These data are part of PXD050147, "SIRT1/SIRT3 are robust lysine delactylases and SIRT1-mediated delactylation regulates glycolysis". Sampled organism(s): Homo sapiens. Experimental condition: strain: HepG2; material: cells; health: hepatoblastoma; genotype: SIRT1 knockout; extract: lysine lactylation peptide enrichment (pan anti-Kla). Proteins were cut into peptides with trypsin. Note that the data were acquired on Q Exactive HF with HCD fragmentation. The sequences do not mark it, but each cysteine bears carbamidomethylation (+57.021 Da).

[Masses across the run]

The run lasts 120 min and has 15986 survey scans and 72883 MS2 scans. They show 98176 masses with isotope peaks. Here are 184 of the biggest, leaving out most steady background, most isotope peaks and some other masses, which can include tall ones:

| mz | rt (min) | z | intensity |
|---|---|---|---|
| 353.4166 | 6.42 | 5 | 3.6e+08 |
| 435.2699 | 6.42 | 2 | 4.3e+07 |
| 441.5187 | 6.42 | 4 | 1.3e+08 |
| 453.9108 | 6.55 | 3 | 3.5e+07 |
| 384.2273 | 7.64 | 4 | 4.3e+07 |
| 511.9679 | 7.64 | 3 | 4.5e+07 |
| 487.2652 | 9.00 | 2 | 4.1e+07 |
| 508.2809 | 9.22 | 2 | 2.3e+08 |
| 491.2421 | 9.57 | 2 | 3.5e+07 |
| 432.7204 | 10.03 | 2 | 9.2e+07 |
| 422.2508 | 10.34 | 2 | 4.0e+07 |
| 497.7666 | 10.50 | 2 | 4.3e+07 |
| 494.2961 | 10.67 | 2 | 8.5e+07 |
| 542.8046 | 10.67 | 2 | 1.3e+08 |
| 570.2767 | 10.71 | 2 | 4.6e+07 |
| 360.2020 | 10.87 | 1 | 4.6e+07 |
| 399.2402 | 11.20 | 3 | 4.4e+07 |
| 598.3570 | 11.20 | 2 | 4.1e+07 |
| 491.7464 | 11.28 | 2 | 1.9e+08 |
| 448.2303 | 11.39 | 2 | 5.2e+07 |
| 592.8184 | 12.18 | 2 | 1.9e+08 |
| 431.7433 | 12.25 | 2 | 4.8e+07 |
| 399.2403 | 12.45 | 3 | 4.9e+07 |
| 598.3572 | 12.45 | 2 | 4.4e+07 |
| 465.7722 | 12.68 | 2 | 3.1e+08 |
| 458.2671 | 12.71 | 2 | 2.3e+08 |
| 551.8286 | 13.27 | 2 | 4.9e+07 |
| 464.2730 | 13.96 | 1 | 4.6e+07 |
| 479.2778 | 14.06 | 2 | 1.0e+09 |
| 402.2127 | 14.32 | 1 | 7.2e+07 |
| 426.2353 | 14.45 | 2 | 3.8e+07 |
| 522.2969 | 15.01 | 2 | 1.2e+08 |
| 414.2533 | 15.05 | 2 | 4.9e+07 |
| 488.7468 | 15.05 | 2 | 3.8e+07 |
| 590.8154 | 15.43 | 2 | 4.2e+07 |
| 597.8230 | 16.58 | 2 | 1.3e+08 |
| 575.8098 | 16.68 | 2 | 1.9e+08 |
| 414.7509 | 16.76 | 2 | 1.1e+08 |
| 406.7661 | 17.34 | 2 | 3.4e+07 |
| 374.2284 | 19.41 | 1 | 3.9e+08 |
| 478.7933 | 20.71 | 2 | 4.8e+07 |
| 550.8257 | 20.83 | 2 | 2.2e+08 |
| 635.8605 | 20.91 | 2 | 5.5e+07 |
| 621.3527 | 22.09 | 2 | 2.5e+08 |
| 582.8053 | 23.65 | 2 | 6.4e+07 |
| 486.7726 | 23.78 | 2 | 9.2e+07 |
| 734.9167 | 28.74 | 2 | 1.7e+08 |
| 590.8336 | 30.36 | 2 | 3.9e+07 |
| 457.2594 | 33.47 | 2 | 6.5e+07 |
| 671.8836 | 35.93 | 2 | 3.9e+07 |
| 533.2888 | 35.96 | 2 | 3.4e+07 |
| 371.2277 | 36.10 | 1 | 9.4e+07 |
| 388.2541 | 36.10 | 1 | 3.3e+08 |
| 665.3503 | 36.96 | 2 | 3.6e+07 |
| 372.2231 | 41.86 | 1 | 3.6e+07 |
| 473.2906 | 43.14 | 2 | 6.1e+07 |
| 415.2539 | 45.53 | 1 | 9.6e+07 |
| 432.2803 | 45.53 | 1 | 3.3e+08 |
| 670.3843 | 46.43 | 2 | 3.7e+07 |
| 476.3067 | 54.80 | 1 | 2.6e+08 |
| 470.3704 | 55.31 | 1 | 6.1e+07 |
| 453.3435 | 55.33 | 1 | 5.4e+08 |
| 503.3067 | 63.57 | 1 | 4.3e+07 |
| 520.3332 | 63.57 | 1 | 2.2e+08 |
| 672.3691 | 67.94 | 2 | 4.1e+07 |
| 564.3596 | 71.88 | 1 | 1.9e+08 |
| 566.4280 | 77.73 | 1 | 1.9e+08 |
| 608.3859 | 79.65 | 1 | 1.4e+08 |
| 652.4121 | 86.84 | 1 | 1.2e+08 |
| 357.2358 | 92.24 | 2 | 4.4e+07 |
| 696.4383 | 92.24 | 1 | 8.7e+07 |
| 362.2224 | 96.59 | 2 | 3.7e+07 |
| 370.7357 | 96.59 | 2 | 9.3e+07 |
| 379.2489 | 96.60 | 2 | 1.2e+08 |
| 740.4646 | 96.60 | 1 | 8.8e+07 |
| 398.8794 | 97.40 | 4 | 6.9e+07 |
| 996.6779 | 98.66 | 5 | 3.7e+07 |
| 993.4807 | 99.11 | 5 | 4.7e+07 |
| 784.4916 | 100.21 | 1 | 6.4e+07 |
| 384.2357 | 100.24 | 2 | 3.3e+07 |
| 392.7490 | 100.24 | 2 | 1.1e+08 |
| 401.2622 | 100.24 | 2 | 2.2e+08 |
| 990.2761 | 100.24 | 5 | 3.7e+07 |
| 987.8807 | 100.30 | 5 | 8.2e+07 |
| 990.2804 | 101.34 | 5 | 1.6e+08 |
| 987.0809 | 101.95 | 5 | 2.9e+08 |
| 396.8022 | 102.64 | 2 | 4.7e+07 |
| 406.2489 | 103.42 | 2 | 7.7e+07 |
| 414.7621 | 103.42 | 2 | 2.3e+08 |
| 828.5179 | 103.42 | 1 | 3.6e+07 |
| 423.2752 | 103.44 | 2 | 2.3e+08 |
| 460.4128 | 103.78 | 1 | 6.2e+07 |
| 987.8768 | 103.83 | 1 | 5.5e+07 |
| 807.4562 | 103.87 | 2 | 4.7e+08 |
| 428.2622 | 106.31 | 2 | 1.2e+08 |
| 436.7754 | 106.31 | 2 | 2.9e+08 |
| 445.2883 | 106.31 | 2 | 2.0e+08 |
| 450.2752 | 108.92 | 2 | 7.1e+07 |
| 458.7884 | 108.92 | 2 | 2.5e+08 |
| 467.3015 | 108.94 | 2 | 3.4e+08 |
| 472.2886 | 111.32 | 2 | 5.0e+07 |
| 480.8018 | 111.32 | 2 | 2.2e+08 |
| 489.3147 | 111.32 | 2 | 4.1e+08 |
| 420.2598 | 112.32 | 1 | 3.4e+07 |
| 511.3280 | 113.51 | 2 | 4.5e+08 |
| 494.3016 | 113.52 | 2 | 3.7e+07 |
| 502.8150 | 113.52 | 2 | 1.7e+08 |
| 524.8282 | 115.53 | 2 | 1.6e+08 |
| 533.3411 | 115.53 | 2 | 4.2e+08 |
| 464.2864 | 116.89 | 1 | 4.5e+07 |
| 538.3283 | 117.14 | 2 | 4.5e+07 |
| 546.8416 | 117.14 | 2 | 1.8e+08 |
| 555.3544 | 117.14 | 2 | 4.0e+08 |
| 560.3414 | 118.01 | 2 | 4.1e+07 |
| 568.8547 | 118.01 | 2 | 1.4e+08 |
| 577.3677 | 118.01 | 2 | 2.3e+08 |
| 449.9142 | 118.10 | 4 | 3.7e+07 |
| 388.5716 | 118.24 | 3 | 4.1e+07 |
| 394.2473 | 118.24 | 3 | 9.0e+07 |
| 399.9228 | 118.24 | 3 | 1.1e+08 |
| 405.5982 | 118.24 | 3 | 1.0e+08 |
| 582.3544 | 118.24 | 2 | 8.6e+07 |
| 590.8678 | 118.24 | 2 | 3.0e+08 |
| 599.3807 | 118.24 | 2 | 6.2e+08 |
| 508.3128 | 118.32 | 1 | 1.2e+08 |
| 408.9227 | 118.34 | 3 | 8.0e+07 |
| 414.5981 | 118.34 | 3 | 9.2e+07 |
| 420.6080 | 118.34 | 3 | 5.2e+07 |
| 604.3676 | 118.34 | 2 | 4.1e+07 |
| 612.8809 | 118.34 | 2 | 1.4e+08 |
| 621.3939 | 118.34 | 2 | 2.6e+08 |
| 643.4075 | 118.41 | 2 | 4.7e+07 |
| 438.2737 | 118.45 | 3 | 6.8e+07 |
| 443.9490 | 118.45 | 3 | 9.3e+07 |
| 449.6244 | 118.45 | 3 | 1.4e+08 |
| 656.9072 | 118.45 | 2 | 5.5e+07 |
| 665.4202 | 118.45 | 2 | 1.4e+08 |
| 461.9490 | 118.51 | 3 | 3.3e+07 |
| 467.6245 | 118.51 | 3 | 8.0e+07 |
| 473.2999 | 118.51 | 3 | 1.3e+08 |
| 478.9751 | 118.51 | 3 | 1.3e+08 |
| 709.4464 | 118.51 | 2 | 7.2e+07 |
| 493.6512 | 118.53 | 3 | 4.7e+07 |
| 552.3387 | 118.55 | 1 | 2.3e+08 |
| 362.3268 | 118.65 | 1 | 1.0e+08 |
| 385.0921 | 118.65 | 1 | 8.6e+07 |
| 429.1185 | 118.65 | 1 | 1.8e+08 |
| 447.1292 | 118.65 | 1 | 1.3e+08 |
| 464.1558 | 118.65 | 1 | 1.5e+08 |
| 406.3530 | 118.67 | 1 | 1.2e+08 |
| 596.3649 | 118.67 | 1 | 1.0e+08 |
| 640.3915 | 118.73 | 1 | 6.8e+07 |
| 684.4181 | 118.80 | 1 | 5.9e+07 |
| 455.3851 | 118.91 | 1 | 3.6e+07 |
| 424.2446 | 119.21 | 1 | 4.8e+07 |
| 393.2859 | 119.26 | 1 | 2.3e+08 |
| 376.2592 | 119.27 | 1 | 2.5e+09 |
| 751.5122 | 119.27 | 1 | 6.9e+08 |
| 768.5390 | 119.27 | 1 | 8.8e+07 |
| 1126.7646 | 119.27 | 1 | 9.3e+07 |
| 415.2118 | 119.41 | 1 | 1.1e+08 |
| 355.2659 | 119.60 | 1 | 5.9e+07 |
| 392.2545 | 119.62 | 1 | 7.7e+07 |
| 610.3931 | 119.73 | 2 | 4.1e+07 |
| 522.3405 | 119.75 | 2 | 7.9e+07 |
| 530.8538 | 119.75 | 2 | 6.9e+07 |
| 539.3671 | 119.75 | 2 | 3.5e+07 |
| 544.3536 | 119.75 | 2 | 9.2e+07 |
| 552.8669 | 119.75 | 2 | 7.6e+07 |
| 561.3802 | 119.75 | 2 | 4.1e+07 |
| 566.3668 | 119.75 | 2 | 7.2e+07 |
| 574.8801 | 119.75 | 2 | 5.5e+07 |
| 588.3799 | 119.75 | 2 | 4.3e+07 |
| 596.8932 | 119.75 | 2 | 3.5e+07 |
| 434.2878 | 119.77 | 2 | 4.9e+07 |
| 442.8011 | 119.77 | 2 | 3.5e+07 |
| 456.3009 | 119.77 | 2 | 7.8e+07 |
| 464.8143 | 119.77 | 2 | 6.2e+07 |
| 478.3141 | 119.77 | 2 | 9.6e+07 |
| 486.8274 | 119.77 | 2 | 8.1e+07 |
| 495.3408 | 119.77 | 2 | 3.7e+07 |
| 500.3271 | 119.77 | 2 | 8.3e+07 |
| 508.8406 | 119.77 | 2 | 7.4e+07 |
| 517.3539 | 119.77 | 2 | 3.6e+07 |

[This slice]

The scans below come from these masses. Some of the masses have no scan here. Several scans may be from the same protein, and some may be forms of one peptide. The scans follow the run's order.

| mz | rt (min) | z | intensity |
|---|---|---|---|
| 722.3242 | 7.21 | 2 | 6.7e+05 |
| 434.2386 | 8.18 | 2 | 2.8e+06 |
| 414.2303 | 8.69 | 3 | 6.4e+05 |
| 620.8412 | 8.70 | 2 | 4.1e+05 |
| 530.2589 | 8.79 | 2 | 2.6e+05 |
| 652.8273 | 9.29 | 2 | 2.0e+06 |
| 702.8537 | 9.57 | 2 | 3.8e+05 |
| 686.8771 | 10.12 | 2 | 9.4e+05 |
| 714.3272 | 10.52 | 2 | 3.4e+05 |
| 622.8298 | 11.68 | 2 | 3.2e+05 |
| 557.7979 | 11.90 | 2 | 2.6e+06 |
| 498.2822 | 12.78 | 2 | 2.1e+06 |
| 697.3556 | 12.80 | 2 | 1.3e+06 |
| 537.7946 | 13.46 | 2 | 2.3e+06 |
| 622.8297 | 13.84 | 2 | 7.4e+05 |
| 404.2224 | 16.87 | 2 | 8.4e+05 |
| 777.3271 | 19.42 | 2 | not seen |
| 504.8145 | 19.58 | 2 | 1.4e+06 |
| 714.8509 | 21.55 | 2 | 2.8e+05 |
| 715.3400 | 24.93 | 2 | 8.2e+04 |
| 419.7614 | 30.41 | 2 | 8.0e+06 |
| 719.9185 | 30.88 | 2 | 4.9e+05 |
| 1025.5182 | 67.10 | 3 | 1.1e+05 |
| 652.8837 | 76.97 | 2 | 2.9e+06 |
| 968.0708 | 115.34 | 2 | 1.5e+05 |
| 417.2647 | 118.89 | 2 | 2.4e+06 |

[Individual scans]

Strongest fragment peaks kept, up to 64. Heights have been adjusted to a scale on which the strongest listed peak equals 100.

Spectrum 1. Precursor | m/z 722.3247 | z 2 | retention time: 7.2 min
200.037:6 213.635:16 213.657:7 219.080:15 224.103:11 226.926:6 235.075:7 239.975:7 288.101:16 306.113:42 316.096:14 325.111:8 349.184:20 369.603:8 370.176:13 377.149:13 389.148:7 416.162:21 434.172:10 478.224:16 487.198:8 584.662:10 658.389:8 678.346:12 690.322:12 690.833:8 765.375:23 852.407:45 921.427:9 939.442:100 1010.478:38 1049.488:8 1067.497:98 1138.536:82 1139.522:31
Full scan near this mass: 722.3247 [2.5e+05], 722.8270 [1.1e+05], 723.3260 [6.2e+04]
Possible peptides: {"ASM[Oxidation]AGASSSK[Lactyl]ESSR": 0.75, "none of these": 0.25}
Source protein: Treacle protein (TCOF1, Q13428), if the peptide is right
What each peak is:
  939.44 y8
  1067.50 y10
  1138.54 y11
  852.41 y7
  306.11 b3
  1010.48 y9
  765.38 y6
  416.16 b5-H2O
  349.18 y3
  288.10 b3-H2O
  478.22 y4
  219.08 internal M[Oxidation]A
  370.18 b5-CH4SO
  377.15 b4
  678.35 y5
  690.32 precursor-CH4SO^2
  434.17 b5
  921.43 y8-H2O
  487.20 b6-H2O
  1049.49 y10-H2O
  235.08 internal SM[Oxidation]

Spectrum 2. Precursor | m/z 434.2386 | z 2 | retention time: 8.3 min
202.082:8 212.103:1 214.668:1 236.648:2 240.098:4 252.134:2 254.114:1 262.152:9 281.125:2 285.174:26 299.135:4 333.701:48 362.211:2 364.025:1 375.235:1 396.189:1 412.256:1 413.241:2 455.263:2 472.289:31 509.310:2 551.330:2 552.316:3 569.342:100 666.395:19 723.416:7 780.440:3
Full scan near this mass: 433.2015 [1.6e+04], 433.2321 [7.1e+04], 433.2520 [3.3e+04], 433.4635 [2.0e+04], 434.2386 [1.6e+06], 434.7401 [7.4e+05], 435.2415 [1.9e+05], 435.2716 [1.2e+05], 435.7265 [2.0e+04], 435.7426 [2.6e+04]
Possible peptides: {"SGGPPPK[Lactyl]R": 0.75, "none of these": 0.25}
Source protein: RNA-binding motif protein, X chromosome (RBMX, P38159), if the peptide is right
What each peak is:
  569.34 y4
  333.70 y5^2
  472.29 y3
  285.17 y4^2
  666.40 y5
  202.08 b3
  723.42 y6
  299.14 b4
  780.44 y7
  552.32 y4-NH3
  455.26 y3-NH3
  281.13 b4-H2O
  551.33 y4-H2O
  362.21 y6^2
  252.13 internal GPP
  396.19 b5
  212.10 internal GGP
  375.24 y2

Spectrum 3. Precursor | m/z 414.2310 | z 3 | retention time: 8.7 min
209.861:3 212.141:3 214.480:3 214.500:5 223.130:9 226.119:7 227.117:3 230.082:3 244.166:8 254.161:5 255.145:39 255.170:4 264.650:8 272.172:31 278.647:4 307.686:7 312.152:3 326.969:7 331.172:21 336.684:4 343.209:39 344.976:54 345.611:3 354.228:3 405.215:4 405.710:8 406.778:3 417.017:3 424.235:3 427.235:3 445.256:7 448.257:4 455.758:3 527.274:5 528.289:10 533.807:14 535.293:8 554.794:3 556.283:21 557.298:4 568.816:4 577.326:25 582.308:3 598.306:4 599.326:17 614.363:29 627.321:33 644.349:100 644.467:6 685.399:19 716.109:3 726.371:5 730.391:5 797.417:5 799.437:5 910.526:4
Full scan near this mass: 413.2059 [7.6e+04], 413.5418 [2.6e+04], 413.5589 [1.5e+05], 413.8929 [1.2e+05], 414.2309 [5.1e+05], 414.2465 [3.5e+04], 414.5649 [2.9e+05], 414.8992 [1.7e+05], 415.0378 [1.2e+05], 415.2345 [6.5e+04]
Possible peptides: {"SSRPQAK[Lactyl]AAPR": 0.90}
Source protein: Coiled-coil domain-containing protein 9 (CCDC9, Q9Y3X0)
What each peak is:
  255.15 y2-NH3
  343.21 y3
  627.32 b6
  272.17 y2
  614.36 y5
  577.33 y10^2
  331.17 b3
  556.28 b5
  685.40 y6
  599.33 a6
  533.81 y9^2
  528.29 a5
  405.71 b7-NH3^2
  226.12 internal PQ
  307.69 y5^2
  254.16 y2-H2O
  568.82 y10-NH3^2
  278.65 b5^2
  405.22 b7-H2O^2
  455.76 y8^2

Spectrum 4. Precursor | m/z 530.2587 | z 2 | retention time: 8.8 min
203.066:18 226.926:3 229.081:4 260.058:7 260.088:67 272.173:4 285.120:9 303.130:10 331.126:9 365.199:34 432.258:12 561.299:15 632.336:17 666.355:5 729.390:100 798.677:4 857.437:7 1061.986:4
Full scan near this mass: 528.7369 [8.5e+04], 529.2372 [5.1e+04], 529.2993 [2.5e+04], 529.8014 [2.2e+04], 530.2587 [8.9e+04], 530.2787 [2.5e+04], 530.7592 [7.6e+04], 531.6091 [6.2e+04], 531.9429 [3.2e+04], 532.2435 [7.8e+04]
Possible peptides: {"SDGAPAEGK[Lactyl]R": 0.90}
Source protein: THO complex subunit 5 (THOC5, Q13769)
What each peak is:
  729.39 y6
  260.09 b3
  365.20 y6^2
  203.07 b2
  632.34 y5
  561.30 y4
  432.26 y3
  303.13 a4
  331.13 b4

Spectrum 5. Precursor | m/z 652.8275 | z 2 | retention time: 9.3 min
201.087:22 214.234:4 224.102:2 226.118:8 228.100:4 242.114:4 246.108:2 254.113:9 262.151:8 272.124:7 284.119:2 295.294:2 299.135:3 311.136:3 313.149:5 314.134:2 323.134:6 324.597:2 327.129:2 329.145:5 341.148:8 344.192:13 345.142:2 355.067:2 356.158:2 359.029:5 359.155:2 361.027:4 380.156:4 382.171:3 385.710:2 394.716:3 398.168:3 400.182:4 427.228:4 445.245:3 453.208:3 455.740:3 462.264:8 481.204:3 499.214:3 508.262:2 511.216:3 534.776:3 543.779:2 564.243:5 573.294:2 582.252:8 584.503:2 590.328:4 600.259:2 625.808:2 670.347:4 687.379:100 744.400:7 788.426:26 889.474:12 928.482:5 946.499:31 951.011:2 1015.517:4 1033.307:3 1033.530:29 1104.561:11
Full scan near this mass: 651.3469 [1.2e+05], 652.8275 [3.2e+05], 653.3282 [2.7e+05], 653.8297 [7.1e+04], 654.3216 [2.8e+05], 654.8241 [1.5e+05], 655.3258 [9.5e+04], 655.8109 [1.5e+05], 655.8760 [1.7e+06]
Possible peptides: {"EAASGTTPQK[Lactyl]SR": 0.75, "none of these": 0.25}
Source protein: Treacle protein (TCOF1, Q13428), if the peptide is right
What each peak is:
  687.38 y5
  946.50 y8
  1033.53 y9
  788.43 y6
  201.09 b2
  889.47 y7
  1104.56 y10
  254.11 b3-H2O
  462.26 y3
  226.12 internal PQ
  262.15 y2
  341.15 b4-H2O
  272.12 b3
  928.48 y8-H2O
  670.35 y5-NH3
  590.33 y4
  1015.52 y9-H2O
  228.10 internal SGT-H2O
  394.72 y6^2
  398.17 b5-H2O
  445.25 y7^2
  499.21 b6-H2O
  359.16 b4
  573.29 y4-NH3
  246.11 internal SGT
  543.78 y10-H2O^2
  600.26 b7-H2O
  385.71 y6-H2O^2
  508.26 y9-H2O^2

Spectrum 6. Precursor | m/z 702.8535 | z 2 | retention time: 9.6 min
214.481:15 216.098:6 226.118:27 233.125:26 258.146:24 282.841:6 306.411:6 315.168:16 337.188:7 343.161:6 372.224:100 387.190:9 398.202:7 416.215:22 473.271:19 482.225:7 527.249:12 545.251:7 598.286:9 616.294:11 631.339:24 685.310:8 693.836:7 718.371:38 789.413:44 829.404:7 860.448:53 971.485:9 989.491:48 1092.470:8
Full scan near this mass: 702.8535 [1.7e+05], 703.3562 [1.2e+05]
Possible peptides: {"TGGK[Lactyl]EAASGTTPQK": 0.75, "none of these": 0.25}
Source protein: Treacle protein (TCOF1, Q13428), if the peptide is right
What each peak is:
  372.22 y3
  860.45 y9
  989.49 y10
  789.41 y8
  718.37 y7
  226.12 internal PQ
  631.34 y6
  258.15 y2-NH3
  416.22 b4
  473.27 y4
  315.17 internal GGK[Lactyl]
  527.25 b5-H2O
  616.29 b6
  971.49 y10-H2O
  598.29 b6-H2O
  387.19 internal GK[Lactyl]E
  545.25 b5
  398.20 b4-H2O
  216.10 b3

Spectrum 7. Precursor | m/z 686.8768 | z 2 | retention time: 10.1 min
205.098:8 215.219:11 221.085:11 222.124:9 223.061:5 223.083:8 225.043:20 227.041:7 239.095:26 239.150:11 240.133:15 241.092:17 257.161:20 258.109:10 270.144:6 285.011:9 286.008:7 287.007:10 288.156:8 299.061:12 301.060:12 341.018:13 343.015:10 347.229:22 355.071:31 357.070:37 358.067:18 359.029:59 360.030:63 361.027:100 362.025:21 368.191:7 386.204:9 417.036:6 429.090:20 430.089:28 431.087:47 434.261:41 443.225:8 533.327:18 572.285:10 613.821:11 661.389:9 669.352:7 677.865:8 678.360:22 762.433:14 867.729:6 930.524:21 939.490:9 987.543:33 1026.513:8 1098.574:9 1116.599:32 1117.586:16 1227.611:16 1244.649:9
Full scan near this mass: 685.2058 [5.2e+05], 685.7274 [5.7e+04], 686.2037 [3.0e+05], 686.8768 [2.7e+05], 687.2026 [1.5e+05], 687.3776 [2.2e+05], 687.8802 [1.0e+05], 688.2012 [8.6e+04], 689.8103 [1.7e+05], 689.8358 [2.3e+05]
Possible peptides: {"KQEGPATQVSK[Lactyl]K": 0.75, "none of these": 0.25}
Source protein: Treacle protein (TCOF1, Q13428), if the peptide is right
What each peak is:
  434.26 y3
  987.54 y9
  1116.60 y10
  347.23 y2
  678.36 precursor-NH3^2
  930.52 y8
  257.16 b2
  533.33 y4
  1227.61 y11-NH3
  240.13 b2-NH3
  762.43 y6
  613.82 b11^2
  239.15 b2-H2O
  1098.57 y10-H2O
  939.49 b9
  386.20 b3
  661.39 y5
  1244.65 y11
  677.87 precursor-H2O^2
  1026.51 b10
  443.23 b4
  368.19 b3-H2O
  270.14 internal PAT

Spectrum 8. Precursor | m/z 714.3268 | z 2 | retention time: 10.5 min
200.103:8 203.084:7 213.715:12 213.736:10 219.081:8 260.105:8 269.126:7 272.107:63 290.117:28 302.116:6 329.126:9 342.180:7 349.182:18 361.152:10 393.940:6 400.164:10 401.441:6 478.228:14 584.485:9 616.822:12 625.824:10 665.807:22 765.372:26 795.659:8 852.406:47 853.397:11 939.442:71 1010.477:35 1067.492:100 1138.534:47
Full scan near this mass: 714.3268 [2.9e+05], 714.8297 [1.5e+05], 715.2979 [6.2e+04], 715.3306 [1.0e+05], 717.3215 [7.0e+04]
Possible peptides: {"ASMAGASSSK[Lactyl]ESSR": 0.75, "none of these": 0.25}
Source protein: Treacle protein (TCOF1, Q13428), if the peptide is right
What each peak is:
  1067.49 y10
  939.44 y8
  272.11 b3-H2O
  852.41 y7
  1138.53 y11
  1010.48 y9
  290.12 b3
  765.37 y6
  349.18 y3
  478.23 y4
  361.15 b4
  400.16 b5-H2O
  200.10 internal AGA
  219.08 internal SM
  260.11 internal MAG
  203.08 internal MA

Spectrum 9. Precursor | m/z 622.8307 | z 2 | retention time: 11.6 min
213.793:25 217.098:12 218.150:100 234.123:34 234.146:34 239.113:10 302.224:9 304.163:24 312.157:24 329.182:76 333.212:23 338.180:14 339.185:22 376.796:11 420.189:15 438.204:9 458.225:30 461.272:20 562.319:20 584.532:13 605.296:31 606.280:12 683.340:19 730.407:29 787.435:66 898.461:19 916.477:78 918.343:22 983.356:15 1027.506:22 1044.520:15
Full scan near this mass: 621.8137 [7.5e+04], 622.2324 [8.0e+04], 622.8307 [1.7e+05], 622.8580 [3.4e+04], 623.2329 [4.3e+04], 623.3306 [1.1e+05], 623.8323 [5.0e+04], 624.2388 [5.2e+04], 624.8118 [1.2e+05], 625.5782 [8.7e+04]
Possible peptides: {"K[Lactyl]QEGPATQVSK": 0.75, "none of these": 0.25}
Source protein: Treacle protein (TCOF1, Q13428), if the peptide is right
What each peak is:
  916.48 y9
  329.18 b2
  787.44 y8
  234.15 y2
  458.23 b3
  730.41 y7
  312.16 b2-NH3
  333.21 y3
  1027.51 y10-NH3
  562.32 y5
  461.27 y4
  683.34 b6
  898.46 y9-H2O
  1044.52 y10

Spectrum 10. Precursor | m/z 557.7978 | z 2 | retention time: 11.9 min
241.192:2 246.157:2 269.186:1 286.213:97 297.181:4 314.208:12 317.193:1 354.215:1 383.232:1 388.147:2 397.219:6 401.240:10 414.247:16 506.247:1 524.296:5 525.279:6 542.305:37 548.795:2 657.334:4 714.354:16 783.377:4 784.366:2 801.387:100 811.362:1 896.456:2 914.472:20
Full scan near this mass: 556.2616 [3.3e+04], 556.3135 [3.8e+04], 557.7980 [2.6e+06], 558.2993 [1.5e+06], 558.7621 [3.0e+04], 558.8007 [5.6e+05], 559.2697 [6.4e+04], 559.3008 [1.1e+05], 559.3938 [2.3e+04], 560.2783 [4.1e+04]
Possible peptides: {"K[Lactyl]LSGDQPAAR": 0.75, "none of these": 0.25}
Source protein: Treacle protein (TCOF1, Q13428), if the peptide is right
What each peak is:
  801.39 y8
  286.21 a2
  542.31 y5
  914.47 y9
  414.25 y4
  714.35 y7
  314.21 b2
  401.24 b3
  397.22 y4-NH3
  525.28 y5-NH3
  297.18 b2-NH3
  657.33 y6
  783.38 y8-H2O
  784.37 y8-NH3
  896.46 y9-H2O
  246.16 y2
  548.80 precursor-H2O^2
  388.15 internal SGDQ
  317.19 y3
  383.23 b3-H2O

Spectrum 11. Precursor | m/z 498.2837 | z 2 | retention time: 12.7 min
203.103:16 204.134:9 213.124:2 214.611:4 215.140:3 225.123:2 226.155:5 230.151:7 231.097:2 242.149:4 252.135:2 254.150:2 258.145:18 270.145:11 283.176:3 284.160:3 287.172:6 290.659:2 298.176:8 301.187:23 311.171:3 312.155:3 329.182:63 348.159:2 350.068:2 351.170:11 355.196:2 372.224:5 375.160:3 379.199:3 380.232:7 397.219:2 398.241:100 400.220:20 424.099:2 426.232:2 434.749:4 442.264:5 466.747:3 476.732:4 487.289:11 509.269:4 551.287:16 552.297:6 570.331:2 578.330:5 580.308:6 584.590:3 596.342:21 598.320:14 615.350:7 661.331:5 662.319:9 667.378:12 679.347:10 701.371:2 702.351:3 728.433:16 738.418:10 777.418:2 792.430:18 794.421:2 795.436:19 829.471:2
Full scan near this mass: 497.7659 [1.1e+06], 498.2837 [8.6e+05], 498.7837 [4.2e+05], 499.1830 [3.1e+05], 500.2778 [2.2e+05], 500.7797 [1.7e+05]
Possible peptides: {"K[Lactyl]GAAPTPPGK": 0.75, "none of these": 0.25}
Source protein: Treacle protein (TCOF1, Q13428), if the peptide is right
What each peak is:
  398.24 y4
  329.18 b3
  301.19 y3
  596.34 y6
  400.22 b4
  795.44 y9
  792.43 b8
  258.15 b2
  598.32 b6
  667.38 y7
  270.15 internal APT
  738.42 y8
  204.13 y2
  380.23 y4-H2O
  230.15 a2
  580.31 b6-H2O
  372.22 a4
  578.33 y6-H2O
  284.16 y3-NH3
  283.18 y3-H2O
  311.17 b3-H2O
  312.16 b3-NH3
  252.14 internal PPG
  290.66 b6-H2O^2

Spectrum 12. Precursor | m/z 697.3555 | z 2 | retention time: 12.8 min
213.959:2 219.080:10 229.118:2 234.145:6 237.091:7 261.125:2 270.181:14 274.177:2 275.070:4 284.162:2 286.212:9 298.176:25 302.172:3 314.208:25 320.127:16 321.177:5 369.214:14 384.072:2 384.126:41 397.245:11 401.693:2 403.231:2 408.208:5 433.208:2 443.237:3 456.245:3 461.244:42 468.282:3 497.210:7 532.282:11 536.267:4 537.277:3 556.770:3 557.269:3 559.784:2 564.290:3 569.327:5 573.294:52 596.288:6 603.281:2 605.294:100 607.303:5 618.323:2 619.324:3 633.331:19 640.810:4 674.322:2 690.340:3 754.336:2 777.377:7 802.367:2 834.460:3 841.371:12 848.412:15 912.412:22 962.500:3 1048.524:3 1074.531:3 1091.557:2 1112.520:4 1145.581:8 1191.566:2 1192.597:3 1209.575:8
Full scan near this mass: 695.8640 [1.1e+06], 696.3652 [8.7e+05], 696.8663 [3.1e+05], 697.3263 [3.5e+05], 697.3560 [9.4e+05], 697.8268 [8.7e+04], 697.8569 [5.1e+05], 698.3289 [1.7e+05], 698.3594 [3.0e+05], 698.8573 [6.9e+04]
Possible peptides: {"IAPK[Lactyl]ASM[Oxidation]AGASSSK": 0.75, "none of these": 0.25}
Source protein: Treacle protein (TCOF1, Q13428), if the peptide is right
What each peak is:
  605.29 y12^2
  573.29 y12-CH4SO^2
  912.41 y10
  848.41 y10-CH4SO
  369.21 internal APK[Lactyl]
  841.37 y9
  1209.58 y12
  1145.58 y12-CH4SO
  777.38 y9-CH4SO
  234.15 y2
  596.29 y12-H2O^2
  321.18 y3
  607.30 y7
  408.21 y4
  1112.52 y11
  536.27 y6
  640.81 y13^2
  1048.52 y11-CH4SO
  456.25 internal PK[Lactyl]AS
  690.34 y8-CH4SO
  557.27 y11^2+i
  556.77 y11^2
  537.28 b11^2
  1191.57 y12-H2O
  603.28 internal PK[Lactyl]ASM[Oxidation]
  674.32 internal PK[Lactyl]ASM[Oxidation]A
  754.34 y8

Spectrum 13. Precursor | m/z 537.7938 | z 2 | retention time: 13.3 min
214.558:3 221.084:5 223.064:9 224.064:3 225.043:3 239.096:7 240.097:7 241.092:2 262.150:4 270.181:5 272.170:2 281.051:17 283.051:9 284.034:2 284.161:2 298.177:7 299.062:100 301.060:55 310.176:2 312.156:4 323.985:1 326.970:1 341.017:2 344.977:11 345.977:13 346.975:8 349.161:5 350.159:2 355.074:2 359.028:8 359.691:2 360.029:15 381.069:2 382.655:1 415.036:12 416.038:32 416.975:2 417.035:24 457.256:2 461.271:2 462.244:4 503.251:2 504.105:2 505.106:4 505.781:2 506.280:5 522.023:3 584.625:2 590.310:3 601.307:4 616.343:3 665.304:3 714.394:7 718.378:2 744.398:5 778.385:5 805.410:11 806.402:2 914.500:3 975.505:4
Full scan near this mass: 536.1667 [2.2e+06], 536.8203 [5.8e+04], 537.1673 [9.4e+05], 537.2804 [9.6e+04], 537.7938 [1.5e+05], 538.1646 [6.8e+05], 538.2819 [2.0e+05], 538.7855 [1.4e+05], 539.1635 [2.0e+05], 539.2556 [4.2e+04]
Possible peptides: {"VGISQENK[Lactyl]K": 0.35, "VGISQENKK[Lactyl]": 0.05, "none of these": 0.60}
Source protein: PSME3-interacting protein (PSME3IP1, Q9GZU8), if the peptide is right
What each peak is, assuming the first:
  805.41 y6
  270.18 b3
  975.51 y8
  590.31 y4
  461.27 y3
  718.38 y5
  359.69 y5^2

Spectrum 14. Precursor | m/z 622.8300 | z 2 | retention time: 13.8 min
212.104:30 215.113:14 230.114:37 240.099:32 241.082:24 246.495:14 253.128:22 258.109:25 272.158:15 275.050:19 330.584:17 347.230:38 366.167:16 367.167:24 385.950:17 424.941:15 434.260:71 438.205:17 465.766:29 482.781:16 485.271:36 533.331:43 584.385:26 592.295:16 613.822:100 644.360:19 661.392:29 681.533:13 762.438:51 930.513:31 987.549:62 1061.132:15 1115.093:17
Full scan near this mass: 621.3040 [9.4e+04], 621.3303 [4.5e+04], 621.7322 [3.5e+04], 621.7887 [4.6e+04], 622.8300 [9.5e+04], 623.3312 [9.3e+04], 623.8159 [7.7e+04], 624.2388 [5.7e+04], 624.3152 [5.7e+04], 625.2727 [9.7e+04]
Possible peptides: {"QEGPATQVSK[Lactyl]K": 0.65, "QEGPATQVSKK[Lactyl]": 0.10, "none of these": 0.25}
Source protein: Treacle protein (TCOF1, Q13428), if the peptide is right
What each peak is, assuming the first:
  613.82 precursor-H2O^2
  434.26 y3
  987.55 y9
  762.44 y6
  533.33 y4
  347.23 y2
  230.11 a2
  485.27 y9-H2O^2
  240.10 b2-H2O
  661.39 y5
  465.77 y8^2
  258.11 b2
  241.08 b2-NH3
  644.36 y5-NH3

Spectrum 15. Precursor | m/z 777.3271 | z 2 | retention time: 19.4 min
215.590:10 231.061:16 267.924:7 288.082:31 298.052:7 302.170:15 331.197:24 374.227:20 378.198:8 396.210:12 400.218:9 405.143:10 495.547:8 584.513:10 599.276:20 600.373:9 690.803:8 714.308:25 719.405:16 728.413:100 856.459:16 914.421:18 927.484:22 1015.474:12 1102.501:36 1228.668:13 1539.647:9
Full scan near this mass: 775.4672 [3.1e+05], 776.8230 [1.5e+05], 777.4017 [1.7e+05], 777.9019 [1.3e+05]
Possible peptides: {"DDGYSTK[Lactyl]DSYSSR as its M+1 isotope": 0.90}
Source protein: RNA-binding motif protein, X chromosome (RBMX, P38159) (or a close relative)
What each peak is:
  1102.50 y9
  288.08 b3
  714.31 y6
  599.28 y5
  914.42 y7
  231.06 b2
  1015.47 y8

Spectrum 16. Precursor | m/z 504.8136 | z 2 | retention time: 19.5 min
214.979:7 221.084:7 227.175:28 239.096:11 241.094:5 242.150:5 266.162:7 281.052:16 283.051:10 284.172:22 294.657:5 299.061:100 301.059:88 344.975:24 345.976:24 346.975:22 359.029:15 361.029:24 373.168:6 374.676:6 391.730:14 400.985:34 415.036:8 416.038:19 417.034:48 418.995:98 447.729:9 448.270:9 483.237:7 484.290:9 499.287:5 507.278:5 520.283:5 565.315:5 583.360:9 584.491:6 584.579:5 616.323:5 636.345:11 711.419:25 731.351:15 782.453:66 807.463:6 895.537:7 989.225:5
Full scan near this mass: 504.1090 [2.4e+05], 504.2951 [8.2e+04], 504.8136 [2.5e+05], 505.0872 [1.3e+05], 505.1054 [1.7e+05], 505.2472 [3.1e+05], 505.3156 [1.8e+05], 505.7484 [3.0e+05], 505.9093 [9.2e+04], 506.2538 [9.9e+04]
Possible peptides: {"LLAGAVK[Lactyl]HK": 0.75, "none of these": 0.25}
Source protein: PSME3-interacting protein (PSME3IP1, Q9GZU8), if the peptide is right
What each peak is:
  782.45 y7
  227.18 b2
  711.42 y6
  284.17 y2
  391.73 y7^2
  484.29 y3
  448.27 y8^2
  583.36 y4
  266.16 y2-H2O
  895.54 y8
  242.15 internal LAG

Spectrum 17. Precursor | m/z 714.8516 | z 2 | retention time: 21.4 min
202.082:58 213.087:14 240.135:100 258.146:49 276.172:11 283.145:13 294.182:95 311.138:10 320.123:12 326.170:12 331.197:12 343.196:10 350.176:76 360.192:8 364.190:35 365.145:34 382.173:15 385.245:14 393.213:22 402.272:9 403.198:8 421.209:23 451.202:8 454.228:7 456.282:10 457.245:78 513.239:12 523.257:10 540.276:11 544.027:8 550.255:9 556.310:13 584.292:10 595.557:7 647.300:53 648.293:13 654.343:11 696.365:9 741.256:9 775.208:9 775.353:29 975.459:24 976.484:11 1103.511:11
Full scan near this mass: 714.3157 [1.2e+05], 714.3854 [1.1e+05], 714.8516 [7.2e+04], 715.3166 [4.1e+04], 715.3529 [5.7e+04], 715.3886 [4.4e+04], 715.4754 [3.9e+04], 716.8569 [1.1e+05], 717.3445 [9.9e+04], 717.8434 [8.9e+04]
Possible peptides: {"DPLQK[Lactyl]QPSCQR": 0.75, "none of these": 0.25}
Source protein: GMP synthase [glutamine-hydrolyzing] (GMPS, P49915), if the peptide is right
What each peak is:
  647.30 y5
  775.35 y6
  975.46 y7
  213.09 b2
  326.17 b3
  654.34 b5
  1103.51 y8
  454.23 b4

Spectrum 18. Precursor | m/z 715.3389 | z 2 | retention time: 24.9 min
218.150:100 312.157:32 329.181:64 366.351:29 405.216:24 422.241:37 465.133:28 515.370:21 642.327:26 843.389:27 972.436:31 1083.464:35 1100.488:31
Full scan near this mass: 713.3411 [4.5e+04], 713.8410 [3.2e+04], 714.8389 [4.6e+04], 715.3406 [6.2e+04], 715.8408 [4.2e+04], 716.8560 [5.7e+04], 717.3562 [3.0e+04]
Possible peptides: {"K[Lactyl]QQEYEEQFK as its M+1 isotope": 0.40, "none of these": 0.60}
Source protein: PSME3-interacting protein (PSME3IP1, Q9GZU8), if the peptide is right
What each peak is:
  329.18 b2
  422.24 y3
  1083.46 y8-NH3
  312.16 b2-NH3
  1100.49 y8
  972.44 y7
  843.39 y6
  405.22 y3-NH3

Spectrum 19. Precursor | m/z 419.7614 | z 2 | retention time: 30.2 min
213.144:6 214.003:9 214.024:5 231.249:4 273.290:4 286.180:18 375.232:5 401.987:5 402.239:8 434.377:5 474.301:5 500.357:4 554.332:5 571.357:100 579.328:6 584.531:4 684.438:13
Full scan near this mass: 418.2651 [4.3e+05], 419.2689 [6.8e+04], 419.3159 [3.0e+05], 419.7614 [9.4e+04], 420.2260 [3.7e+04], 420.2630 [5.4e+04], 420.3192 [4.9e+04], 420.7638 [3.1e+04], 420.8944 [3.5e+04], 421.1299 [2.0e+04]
Possible peptides: {"GPLPVK[Lactyl]R": 0.75, "none of these": 0.25}
Source protein: RNA-binding motif protein, X chromosome (RBMX, P38159) (or a close relative), if the peptide is right
What each peak is:
  571.36 y4
  286.18 y4^2
  684.44 y5
  554.33 y4-NH3
  375.23 y2
  474.30 y3

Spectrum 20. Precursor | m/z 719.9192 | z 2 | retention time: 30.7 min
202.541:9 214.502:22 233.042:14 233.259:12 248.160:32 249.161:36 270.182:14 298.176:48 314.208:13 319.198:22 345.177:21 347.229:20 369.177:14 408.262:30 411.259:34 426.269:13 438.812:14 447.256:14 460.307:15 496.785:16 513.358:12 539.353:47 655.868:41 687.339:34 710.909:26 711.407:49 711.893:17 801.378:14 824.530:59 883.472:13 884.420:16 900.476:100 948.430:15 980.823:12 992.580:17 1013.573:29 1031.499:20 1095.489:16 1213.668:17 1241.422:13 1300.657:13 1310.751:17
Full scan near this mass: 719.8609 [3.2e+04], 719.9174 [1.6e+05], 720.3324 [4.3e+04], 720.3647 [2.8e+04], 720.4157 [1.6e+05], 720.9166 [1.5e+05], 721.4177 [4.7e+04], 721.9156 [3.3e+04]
Possible peptides: {"KPK[Lactyl]LPEVQQATK": 0.75, "none of these": 0.25}
Source protein: Treacle protein (TCOF1, Q13428), if the peptide is right
What each peak is:
  900.48 y8
  711.41 precursor-NH3^2
  298.18 internal PK[Lactyl]
  539.35 b4
  655.87 y11^2
  411.26 internal PK[Lactyl]L
  248.16 y2
  408.26 b3-H2O
  1013.57 y9
  710.91 precursor-H2O^2
  319.20 y3
  1213.67 y10
  1310.75 y11
  992.58 b8
  496.79 b8^2
  447.26 y4
  270.18 internal PK[Lactyl]-CO
  426.27 b3
  314.21 internal K[Lactyl]L

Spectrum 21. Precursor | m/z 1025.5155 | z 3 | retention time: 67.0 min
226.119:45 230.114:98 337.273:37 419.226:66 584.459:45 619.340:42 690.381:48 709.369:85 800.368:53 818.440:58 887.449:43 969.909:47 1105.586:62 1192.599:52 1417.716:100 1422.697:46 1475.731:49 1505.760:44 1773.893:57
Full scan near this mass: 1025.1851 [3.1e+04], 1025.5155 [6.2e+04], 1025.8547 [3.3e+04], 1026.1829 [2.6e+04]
Possible peptides: {"TQPSSGVDSAVGTLPATSPQSTSVQAK[Lactyl]GTNK as its M+1 isotope": 0.40, "none of these": 0.60}
Source protein: Treacle protein (TCOF1, Q13428), if the peptide is right
What each peak is:
  1417.72 y13
  230.11 b2
  709.37 y13^2
  419.23 y4
  1105.59 y10
  818.44 y7
  1773.89 y17
  1192.60 y11
  690.38 y6
  1422.70 y29^2
  226.12 internal QP
  887.45 y17^2
  619.34 y5

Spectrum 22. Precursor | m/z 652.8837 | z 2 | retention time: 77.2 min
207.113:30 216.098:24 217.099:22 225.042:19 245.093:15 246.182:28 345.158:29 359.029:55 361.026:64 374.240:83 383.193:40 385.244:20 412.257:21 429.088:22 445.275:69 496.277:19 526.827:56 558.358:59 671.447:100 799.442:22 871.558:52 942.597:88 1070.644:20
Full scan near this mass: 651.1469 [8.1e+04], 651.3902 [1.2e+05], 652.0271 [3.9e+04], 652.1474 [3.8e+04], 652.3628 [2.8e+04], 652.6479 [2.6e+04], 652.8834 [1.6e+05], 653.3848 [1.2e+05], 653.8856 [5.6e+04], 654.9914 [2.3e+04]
Possible peptides: {"FSQAK[Lactyl]LLAGAVK": 0.75, "none of these": 0.25}
Source protein: PSME3-interacting protein (PSME3IP1, Q9GZU8), if the peptide is right
What each peak is:
  671.45 y7
  942.60 y9
  374.24 y4
  445.28 y5
  558.36 y6
  871.56 y8
  207.11 a2
  345.16 b3-H2O
  246.18 y2
  216.10 internal SQ
  217.10 b2-H2O
  1070.64 y10
  385.24 internal AK[Lactyl]L

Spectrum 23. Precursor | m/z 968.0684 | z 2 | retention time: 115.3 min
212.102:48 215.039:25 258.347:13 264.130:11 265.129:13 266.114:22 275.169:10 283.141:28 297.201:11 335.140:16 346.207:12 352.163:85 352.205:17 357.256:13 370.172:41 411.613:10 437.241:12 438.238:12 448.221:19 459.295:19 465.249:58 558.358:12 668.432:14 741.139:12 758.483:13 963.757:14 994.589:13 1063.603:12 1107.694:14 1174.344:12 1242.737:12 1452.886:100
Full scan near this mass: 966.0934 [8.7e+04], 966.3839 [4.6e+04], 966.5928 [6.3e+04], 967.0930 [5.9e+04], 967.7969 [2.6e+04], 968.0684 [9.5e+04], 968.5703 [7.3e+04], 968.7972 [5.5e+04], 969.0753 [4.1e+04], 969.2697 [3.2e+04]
Possible peptides: {"NPASLPLTQAALK[Lactyl]VLAQK": 0.75, "none of these": 0.25}
Source protein: Treacle protein (TCOF1, Q13428), if the peptide is right
What each peak is:
  1452.89 y13
  352.16 b4-H2O
  465.25 b5-H2O
  212.10 b2
  370.17 b4
  283.14 b3
  266.11 b3-NH3
  459.30 y4
  265.13 b3-H2O
  758.48 y6
  558.36 y5
  346.21 y3
  1242.74 y11
  275.17 y2

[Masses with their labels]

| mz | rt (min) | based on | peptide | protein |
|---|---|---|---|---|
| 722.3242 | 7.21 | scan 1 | ASM[Oxidation]AGASSSK[Lactyl]ESSR (uncertain) | TCOF1, if the peptide is right |
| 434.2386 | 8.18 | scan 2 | SGGPPPK[Lactyl]R (uncertain) | RBMX, if the peptide is right |
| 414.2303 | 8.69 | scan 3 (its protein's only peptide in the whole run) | SSRPQAK[Lactyl]AAPR | CCDC9 (rests on one peptide) |
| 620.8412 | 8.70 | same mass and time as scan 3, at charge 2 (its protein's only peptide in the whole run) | SSRPQAK[Lactyl]AAPR | CCDC9 (rests on one peptide) |
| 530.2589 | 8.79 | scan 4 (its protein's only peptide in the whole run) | SDGAPAEGK[Lactyl]R | THOC5 (rests on one peptide) |
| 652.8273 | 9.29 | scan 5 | EAASGTTPQK[Lactyl]SR (uncertain) | TCOF1, if the peptide is right |
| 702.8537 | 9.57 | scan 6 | TGGK[Lactyl]EAASGTTPQK (uncertain) | TCOF1, if the peptide is right |
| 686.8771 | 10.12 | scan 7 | KQEGPATQVSK[Lactyl]K (uncertain) | TCOF1, if the peptide is right |
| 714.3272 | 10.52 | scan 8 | ASMAGASSSK[Lactyl]ESSR (uncertain) | TCOF1, if the peptide is right |
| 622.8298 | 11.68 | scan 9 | K[Lactyl]QEGPATQVSK (uncertain) | TCOF1, if the peptide is right |
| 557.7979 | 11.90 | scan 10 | K[Lactyl]LSGDQPAAR (uncertain) | TCOF1, if the peptide is right |
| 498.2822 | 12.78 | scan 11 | K[Lactyl]GAAPTPPGK (uncertain) | TCOF1, if the peptide is right |
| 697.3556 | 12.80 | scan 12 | IAPK[Lactyl]ASM[Oxidation]AGASSSK (uncertain) | TCOF1, if the peptide is right |
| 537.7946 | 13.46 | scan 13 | VGISQENK[Lactyl]K (only a guess) | PSME3IP1, if the peptide is right |
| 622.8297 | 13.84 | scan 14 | QEGPATQVSK[Lactyl]K (uncertain) | TCOF1, if the peptide is right |
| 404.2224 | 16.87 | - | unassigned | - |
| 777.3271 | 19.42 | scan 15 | DDGYSTK[Lactyl]DSYSSR as its M+1 isotope | RBMX (or a close relative) |
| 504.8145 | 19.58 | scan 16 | LLAGAVK[Lactyl]HK (uncertain) | PSME3IP1, if the peptide is right |
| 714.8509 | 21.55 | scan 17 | DPLQK[Lactyl]QPSCQR (uncertain) | GMPS, if the peptide is right |
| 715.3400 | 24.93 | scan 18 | K[Lactyl]QQEYEEQFK as its M+1 isotope (only a guess) | PSME3IP1, if the peptide is right |
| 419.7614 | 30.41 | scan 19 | GPLPVK[Lactyl]R (uncertain) | RBMX (or a close relative), if the peptide is right |
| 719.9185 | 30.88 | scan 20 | KPK[Lactyl]LPEVQQATK (uncertain) | TCOF1, if the peptide is right |
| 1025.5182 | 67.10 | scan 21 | TQPSSGVDSAVGTLPATSPQSTSVQAK[Lactyl]GTNK as its M+1 isotope (only a guess) | TCOF1, if the peptide is right |
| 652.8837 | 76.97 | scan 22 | FSQAK[Lactyl]LLAGAVK (uncertain) | PSME3IP1, if the peptide is right |
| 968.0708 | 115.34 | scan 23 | NPASLPLTQAALK[Lactyl]VLAQK (uncertain) | TCOF1, if the peptide is right |
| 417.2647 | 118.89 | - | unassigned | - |